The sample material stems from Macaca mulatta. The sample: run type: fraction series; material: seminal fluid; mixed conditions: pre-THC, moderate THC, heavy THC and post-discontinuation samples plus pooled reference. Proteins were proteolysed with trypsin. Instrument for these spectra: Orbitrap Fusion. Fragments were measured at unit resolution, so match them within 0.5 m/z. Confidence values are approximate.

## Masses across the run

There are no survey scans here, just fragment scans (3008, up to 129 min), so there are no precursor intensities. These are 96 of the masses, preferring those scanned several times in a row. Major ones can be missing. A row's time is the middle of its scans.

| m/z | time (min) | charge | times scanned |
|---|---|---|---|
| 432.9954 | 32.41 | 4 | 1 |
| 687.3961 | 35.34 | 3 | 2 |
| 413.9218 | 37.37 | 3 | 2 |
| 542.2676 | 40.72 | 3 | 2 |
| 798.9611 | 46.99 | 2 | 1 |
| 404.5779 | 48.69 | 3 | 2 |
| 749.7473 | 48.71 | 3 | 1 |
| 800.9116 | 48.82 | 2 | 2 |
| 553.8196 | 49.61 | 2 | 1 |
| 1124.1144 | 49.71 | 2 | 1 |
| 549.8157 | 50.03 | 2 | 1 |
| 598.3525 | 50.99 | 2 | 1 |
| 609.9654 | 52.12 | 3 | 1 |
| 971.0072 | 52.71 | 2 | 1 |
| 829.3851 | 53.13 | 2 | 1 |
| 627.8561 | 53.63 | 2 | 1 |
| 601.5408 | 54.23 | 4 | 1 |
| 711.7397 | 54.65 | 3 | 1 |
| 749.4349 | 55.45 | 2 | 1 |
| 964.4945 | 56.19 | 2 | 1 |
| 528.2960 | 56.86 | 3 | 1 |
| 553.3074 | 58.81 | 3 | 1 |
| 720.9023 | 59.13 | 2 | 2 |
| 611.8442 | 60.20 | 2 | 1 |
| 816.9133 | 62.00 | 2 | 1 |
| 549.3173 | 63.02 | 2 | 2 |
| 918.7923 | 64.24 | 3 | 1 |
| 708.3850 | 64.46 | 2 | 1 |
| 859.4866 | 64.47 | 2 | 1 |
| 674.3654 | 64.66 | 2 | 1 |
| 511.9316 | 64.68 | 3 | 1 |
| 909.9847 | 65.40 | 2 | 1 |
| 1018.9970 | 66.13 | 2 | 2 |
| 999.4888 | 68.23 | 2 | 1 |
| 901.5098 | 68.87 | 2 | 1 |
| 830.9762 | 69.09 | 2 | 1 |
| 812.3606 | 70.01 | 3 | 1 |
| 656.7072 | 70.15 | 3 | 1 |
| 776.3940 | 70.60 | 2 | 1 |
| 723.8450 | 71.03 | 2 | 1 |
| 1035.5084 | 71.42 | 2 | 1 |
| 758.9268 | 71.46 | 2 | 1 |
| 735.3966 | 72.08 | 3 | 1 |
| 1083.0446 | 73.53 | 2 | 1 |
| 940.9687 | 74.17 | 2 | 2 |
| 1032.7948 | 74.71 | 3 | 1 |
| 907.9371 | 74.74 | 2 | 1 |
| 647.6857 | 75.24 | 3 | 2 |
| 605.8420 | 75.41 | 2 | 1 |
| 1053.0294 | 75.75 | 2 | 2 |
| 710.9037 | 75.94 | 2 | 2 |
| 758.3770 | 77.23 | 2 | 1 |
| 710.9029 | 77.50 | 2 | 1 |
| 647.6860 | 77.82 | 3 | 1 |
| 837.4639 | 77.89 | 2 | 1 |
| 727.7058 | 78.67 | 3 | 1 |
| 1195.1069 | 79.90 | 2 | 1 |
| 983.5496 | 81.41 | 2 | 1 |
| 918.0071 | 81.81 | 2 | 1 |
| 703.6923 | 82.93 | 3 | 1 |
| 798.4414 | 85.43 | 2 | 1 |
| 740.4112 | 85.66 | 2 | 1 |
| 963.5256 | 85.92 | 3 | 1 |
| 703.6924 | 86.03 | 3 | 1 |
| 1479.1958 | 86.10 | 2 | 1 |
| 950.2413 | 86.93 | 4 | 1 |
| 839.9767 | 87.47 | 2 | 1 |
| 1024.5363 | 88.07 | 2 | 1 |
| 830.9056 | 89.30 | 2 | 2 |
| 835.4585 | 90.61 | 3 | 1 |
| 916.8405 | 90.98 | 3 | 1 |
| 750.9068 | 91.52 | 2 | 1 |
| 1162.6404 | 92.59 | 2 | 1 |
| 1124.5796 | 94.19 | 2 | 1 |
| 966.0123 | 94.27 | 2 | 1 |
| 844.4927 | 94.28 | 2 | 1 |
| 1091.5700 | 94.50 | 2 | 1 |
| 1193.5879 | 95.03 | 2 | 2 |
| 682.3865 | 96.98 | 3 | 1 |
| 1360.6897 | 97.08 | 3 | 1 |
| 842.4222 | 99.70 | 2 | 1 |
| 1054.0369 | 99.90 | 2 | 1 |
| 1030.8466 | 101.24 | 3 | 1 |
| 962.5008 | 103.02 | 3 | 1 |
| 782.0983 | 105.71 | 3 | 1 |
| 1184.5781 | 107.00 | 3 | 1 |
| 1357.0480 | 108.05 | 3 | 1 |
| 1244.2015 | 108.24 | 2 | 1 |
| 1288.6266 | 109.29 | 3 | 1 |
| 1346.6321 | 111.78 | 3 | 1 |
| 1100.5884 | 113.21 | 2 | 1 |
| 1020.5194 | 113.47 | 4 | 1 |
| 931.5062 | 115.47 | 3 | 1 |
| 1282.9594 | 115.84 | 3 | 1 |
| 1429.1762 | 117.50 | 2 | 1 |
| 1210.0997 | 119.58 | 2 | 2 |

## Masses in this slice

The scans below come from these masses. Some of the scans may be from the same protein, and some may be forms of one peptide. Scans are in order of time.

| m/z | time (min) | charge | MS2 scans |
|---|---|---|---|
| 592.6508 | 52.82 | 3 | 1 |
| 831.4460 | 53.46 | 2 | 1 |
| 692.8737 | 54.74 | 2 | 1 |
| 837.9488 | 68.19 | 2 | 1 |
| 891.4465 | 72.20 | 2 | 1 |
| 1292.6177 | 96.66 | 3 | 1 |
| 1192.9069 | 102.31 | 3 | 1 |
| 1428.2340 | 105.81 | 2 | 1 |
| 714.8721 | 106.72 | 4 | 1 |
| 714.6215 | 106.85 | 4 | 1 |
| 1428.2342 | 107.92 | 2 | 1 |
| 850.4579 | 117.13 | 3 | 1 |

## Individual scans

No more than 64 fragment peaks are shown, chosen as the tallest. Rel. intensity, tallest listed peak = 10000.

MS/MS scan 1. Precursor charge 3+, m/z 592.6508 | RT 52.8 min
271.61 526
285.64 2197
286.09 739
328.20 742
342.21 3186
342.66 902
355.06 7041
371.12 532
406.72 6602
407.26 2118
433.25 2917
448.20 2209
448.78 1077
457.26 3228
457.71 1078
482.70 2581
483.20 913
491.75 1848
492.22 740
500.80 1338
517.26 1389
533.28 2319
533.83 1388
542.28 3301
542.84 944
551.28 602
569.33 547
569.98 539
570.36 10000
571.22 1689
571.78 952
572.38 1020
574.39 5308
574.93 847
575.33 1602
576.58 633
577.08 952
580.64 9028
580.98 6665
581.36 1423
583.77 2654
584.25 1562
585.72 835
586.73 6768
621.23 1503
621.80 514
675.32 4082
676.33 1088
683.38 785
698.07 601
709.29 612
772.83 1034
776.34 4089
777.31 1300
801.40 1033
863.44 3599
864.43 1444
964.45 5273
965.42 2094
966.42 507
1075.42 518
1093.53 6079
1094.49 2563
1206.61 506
Ion assignments:
285.64	b2^2
342.21	b3^2
406.72	b4^2
433.25	b1
457.26	b5^2
482.70	y9^2
491.75	b6-H2O^2
500.80	b6^2
517.26	y4
542.28	a2
551.28	b7^2
570.36	b2
571.22	b2 isotope
574.39	y5
586.73	parent-H2O^3
675.32	y6
676.33	y6 isotope
683.38	b3
772.83	b11^2
776.34	y7
777.31	y7 isotope
801.40	b12^2
863.44	y8
864.43	y8 isotope
964.45	y9
965.42	y9 isotope
1075.42	y10-H2O
1093.53	y10
1094.49	y10 isotope
1206.61	y11
Peptide matches:
- (+304.21)-QHIETSTTGWVGR	very high, 99%

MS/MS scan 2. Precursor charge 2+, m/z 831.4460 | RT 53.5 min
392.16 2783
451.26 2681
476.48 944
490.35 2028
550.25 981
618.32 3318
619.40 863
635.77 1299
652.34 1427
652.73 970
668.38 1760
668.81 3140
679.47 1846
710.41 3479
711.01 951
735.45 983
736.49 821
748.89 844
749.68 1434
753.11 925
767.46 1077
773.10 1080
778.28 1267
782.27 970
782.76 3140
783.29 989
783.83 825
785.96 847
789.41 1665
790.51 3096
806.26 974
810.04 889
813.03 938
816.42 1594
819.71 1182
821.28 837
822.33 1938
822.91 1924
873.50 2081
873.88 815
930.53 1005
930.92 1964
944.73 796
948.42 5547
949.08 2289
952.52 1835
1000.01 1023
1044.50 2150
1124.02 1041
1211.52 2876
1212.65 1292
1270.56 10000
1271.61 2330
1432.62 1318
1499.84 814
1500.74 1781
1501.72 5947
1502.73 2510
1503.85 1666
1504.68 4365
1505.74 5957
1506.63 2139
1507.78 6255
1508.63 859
Ion assignments:
392.16	b1
451.26	y1
550.25	y2
618.32	b3
619.40	b3 isotope
635.77	y8^2
710.41	y3
789.41	b5
822.33	parent-H2O^2
873.50	y4
952.52	b6
1044.50	y6
1211.52	b8
1212.65	b8 isotope
1270.56	y8
1271.61	y8 isotope
Peptide matches:
- (+304.21)-SPEGNYC(+57.02)VK(+304.21)	very high, 99%

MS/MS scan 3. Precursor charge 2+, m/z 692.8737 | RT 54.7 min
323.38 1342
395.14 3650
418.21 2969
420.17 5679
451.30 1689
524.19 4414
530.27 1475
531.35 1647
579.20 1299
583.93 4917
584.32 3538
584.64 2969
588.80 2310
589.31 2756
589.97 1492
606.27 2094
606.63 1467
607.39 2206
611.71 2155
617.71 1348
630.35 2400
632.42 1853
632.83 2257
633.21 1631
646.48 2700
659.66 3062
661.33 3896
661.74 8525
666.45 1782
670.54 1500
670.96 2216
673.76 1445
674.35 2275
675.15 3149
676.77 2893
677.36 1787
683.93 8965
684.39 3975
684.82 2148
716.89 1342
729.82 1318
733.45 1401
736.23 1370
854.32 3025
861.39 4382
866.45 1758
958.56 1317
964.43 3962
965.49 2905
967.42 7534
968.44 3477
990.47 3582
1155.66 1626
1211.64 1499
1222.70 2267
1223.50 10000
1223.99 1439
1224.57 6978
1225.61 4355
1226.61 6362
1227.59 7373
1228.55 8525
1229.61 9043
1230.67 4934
Ion assignments:
395.14	y3
418.21	b1
524.19	y4
531.35	b2
683.93	parent-H2O^2
854.32	y7
861.39	b5
967.42	y8
968.44	y8 isotope
990.47	b6
Peptide matches:
- (+304.21)-IISNEEGYR	high, 95%

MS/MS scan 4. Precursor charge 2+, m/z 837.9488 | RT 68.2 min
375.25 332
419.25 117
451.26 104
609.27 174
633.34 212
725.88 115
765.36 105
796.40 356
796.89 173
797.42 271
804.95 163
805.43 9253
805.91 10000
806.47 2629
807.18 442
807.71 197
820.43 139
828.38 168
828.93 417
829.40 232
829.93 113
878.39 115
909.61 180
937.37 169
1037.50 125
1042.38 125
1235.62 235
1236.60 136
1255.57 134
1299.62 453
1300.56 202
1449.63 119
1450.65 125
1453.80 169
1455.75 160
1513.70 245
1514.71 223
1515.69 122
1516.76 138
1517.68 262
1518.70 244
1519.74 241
Ion assignments: none made
Peptide matches: unassigned

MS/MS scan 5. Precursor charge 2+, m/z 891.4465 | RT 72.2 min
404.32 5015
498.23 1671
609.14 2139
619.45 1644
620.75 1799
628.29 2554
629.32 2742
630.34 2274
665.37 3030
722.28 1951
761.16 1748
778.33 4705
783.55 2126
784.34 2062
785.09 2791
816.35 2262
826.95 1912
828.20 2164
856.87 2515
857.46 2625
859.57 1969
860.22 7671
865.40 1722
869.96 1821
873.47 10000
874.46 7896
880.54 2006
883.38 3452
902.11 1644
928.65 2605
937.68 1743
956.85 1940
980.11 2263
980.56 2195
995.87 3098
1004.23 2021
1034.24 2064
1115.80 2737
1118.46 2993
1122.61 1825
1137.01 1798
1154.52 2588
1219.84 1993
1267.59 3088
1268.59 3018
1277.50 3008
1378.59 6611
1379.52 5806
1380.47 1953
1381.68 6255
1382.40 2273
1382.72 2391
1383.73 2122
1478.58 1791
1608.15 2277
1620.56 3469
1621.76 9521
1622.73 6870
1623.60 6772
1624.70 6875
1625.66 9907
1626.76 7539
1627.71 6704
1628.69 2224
Ion assignments:
404.32	b1
498.23	y4-NH3
628.29	y5
665.37	b3
778.33	b4
865.40	b5
883.38	parent-NH3^2
1154.52	b7
1267.59	b8
1268.59	b8 isotope
1277.50	y10
1378.59	y11
1379.52	y11 isotope
1381.68	b9
1478.58	b10
Peptide matches:
- (+304.21)-VTC(+57.02)LSC(+57.02)ELNPER	very high, 99%

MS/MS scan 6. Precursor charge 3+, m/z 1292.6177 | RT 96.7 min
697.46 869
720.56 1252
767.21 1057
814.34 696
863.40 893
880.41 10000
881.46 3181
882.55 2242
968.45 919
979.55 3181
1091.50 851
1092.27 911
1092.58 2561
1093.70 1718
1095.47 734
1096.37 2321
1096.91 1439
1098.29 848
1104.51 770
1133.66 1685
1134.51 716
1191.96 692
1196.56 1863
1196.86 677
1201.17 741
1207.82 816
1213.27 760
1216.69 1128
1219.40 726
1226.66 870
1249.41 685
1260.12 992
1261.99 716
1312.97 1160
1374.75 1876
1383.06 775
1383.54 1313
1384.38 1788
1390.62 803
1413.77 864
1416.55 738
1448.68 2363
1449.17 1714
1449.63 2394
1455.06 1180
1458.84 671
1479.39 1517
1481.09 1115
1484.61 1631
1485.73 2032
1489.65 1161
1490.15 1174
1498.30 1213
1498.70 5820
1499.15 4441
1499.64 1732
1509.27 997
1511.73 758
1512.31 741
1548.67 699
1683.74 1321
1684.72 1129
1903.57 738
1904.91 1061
Ion assignments:
697.46	b3
720.56	y4
863.40	y5-NH3
880.41	y5
881.46	y5 isotope
968.45	b6
979.55	y6
1092.58	y7
1093.70	y7 isotope
1096.91	y18^2
1196.56	y20^2
1249.41	b21^2
1383.54	b24-H2O^2
1390.62	y24^2
1449.63	b25^2
1455.06	y25^2
1484.61	b11
1489.65	b26-H2O^2
1498.70	b26^2
1904.91	b15
Peptide matches:
- (+304.21)-NYDGDVQSDSVAQ(+0.98)GYGSLGMM(+15.99)TSVLVC(+57.02)PDGK(+304.21)	very low, 35%
- (+304.21)-NYDGDVQSDSVAQ(+0.98)GYGSLGM(+15.99)MTSVLVC(+57.02)PDGK(+304.21)	very low, 20%
- other	low, 45%

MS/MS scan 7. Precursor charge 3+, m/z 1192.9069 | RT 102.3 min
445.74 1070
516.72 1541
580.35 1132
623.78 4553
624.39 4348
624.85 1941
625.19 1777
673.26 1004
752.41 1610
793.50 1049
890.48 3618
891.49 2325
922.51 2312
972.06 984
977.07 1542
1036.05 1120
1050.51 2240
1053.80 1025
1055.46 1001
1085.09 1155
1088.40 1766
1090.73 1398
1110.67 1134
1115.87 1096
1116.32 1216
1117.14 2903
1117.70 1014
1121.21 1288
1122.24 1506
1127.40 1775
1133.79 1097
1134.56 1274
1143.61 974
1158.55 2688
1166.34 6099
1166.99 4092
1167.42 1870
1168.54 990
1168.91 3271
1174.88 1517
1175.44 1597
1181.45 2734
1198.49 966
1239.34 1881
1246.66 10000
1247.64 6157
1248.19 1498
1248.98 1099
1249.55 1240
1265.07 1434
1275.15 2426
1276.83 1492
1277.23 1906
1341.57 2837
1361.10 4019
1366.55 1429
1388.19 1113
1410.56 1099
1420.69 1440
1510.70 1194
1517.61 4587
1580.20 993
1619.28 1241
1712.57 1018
Ion assignments:
445.74	y6^2
580.35	b3
623.78	y9^2
752.41	b5
793.50	y5
890.48	y6
891.49	y6 isotope
922.51	b7
1050.51	y7
1088.40	b17^2
1090.73	y17^2
1116.32	b18^2
1166.34	b19^2
1246.66	y9
1247.64	y9 isotope
1510.70	b12
Peptide matches:
- (+304.21)-GFAGDGILC(+57.02)SDIDEC(+57.02)EMGVPVC(+57.02)PPASSK(+304.21)	high, 90%

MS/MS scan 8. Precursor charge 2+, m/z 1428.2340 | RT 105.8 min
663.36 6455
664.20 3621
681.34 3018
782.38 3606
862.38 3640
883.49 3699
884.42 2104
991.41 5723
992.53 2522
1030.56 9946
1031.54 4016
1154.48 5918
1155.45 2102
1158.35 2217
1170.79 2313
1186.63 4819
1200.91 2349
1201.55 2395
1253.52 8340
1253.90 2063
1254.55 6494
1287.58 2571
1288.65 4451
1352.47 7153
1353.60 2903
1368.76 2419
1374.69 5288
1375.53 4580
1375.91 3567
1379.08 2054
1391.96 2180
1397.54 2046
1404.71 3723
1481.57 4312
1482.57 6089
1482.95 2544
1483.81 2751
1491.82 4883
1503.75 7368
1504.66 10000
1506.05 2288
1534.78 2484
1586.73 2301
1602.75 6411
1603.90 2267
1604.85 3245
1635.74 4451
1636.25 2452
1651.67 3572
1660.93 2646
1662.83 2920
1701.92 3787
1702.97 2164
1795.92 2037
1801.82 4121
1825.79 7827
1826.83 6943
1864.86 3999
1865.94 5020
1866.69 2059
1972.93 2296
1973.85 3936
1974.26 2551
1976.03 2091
Ion assignments:
663.36	b3
664.20	b3 isotope
681.34	y3
782.38	y4
862.38	b6
883.49	y5
884.42	y5 isotope
991.41	b7
992.53	b7 isotope
1030.56	y6
1031.54	y6 isotope
1154.48	b8
1155.45	b8 isotope
1186.63	y8
1253.52	b9
1287.58	y9
1352.47	b10
1353.60	b10 isotope
1374.69	y10
1375.53	y10 isotope
1481.57	b11
1503.75	y11
1602.75	y12
1603.90	y12 isotope
1701.92	y13
1702.97	y13 isotope
1825.79	b15
1826.83	b15 isotope
1864.86	y14
1865.94	y14 isotope
1972.93	b16
1976.03	y15-H2O
Peptide matches:
- (+304.21)-WGDAGAEYVVESTGVFTTTEK(+304.21)	very high, 98%

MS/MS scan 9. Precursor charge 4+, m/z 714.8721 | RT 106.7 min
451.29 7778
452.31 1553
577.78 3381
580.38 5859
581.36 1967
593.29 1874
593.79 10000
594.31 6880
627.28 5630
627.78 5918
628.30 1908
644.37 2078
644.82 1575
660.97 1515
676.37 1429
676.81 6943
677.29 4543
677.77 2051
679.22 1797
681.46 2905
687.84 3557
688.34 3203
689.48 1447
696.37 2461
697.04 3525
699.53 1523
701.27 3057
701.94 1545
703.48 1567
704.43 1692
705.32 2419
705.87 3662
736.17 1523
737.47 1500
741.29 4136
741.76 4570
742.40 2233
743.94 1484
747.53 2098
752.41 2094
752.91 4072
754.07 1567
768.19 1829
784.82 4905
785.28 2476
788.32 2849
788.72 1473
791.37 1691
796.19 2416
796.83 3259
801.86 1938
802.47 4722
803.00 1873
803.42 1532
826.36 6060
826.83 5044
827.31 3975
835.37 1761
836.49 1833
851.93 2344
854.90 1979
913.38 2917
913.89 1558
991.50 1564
Ion assignments:
451.29	y1
452.31	y1 isotope
580.38	y2
581.36	y2 isotope
676.81	b10^2
681.46	y3
687.84	y10^2
741.76	b11^2
752.41	y11^2
784.82	b12^2
791.37	b5
801.86	y12^2
835.37	b13^2
913.38	b15^2
991.50	b7
Peptide matches:
- (+304.21)-WGDAGAEYVVESTGVFTTTEK(+304.21) as its M+1 isotope	very high, 99%

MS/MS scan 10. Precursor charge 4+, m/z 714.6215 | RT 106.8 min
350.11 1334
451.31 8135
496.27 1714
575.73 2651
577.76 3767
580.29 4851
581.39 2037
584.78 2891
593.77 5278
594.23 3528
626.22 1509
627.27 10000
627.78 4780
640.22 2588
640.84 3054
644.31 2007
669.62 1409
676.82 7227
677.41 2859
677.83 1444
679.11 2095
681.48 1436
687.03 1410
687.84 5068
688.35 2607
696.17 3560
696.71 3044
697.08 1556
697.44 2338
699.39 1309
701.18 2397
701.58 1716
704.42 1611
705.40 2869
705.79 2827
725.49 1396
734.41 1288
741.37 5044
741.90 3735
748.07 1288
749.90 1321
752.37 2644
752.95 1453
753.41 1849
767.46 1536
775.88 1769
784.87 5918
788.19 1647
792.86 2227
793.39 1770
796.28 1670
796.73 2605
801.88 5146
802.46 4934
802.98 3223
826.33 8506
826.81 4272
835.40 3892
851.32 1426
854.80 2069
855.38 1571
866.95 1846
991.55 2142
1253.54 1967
Same neutral mass as scan 8, in a different charge state. The peaks in common include scan 8's b7, b9 and y3.
Ion assignments:
451.31	y1
580.29	y2
581.39	y2 isotope
676.82	b10^2
681.48	y3
687.84	y10^2
734.41	b4
741.37	b11^2
752.37	y11^2
775.88	b12-H2O^2
784.87	b12^2
801.88	y12^2
835.40	b13^2
851.32	y13^2
991.55	b7
1253.54	b9
Peptide matches:
- (+304.21)-WGDAGAEYVVESTGVFTTTEK(+304.21)	very high, 99%

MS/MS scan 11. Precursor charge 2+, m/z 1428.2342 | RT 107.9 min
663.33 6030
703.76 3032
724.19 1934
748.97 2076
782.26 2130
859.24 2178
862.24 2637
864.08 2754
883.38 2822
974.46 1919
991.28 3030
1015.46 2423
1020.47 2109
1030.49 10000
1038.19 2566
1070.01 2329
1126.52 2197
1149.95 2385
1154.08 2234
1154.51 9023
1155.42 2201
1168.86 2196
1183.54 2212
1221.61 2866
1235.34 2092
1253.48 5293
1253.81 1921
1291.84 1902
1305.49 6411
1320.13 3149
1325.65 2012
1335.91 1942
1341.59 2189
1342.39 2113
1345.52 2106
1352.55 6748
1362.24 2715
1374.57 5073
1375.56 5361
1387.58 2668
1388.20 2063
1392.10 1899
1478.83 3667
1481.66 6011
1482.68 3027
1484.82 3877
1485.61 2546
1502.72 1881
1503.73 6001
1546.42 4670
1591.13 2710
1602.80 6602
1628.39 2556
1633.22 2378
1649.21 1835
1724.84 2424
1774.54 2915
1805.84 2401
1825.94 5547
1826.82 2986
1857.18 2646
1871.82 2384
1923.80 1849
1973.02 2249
Same precursor as scan 8, but 2 min later. Shared peaks include that scan's b15, b16, y4, y5, y6, y10, y11 and y12.
Ion assignments:
663.33	b3
782.26	y4
862.24	b6
883.38	y5
991.28	b7
1030.49	y6
1126.52	a8
1154.51	b8
1155.42	b8 isotope
1235.34	b9-H2O
1253.48	b9
1352.55	b10
1374.57	y10
1375.56	y10 isotope
1481.66	b11
1482.68	b11 isotope
1503.73	y11
1602.80	y12
1825.94	b15
1826.82	b15 isotope
1973.02	b16
Peptide matches:
- (+304.21)-WGDAGAEYVVESTGVFTTTEK(+304.21)	very high, 99%

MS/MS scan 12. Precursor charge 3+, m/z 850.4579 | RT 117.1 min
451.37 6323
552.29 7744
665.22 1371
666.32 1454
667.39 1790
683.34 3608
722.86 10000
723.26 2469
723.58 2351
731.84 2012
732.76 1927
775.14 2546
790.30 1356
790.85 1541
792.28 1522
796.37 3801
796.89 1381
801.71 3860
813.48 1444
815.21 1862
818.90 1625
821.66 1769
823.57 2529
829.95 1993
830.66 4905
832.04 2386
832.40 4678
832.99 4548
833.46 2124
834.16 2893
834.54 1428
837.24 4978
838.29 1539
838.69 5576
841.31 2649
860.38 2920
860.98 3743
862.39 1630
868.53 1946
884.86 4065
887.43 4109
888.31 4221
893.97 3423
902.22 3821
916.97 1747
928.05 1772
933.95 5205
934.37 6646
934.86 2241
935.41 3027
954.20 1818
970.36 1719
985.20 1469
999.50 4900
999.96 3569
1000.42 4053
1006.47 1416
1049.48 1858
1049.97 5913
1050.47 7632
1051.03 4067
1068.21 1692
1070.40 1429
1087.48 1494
Ion assignments:
451.37	y1
552.29	y2
666.32	y3-NH3 or b9-H2O^2
683.34	y3
722.86	b10-H2O^2
731.84	b10^2
796.37	b11^2
832.40	b12^2
860.38	b13^2
887.43	y5
902.22	y13^2
934.37	b14^2
999.50	b15^2
1006.47	b6
1050.47	b16^2
1087.48	y7
Peptide matches:
- (+304.21)-ALEEVC(+57.02)IETIEAGFMTK(+304.21)	high, 90%

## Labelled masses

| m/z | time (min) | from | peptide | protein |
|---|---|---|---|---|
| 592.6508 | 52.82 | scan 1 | (+304.21)-QHIETSTTGWVGR | DPP4 |
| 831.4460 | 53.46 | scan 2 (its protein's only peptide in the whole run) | (+304.21)-SPEGNYC(+57.02)VK(+304.21) | Alcohol dehydrogenase 1B (class I), beta polypeptide (F6Y3V7) (rests on one peptide) |
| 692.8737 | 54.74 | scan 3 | (+304.21)-IISNEEGYR | DPP4 |
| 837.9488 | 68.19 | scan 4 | unknown | - |
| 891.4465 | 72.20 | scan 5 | (+304.21)-VTC(+57.02)LSC(+57.02)ELNPER | DPP4 |
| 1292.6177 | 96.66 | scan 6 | (+304.21)-NYDGDVQSDSVAQ(+0.98)GYGSLGMM(+15.99)TSVLVC(+57.02)PDGK(+304.21) (only a guess) | IDH1, if the peptide is right |
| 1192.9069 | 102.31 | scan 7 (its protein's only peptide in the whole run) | (+304.21)-GFAGDGILC(+57.02)SDIDEC(+57.02)EMGVPVC(+57.02)PPASSK(+304.21) | EGF (rests on one peptide) |
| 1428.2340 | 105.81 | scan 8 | (+304.21)-WGDAGAEYVVESTGVFTTTEK(+304.21) | GAPDH |
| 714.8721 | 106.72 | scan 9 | (+304.21)-WGDAGAEYVVESTGVFTTTEK(+304.21) as its M+1 isotope | GAPDH |
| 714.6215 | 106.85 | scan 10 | (+304.21)-WGDAGAEYVVESTGVFTTTEK(+304.21) | GAPDH |
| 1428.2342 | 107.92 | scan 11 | (+304.21)-WGDAGAEYVVESTGVFTTTEK(+304.21) | GAPDH |
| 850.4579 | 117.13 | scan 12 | (+304.21)-ALEEVC(+57.02)IETIEAGFMTK(+304.21) | IDH1 |

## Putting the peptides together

- Scans 1, 3 and 5: 3 peptides of Dipeptidyl peptidase 4 (DPP4, F6VRB0). These scans cover residues 344-356, 374-382 and 442-453 of its 766 residues.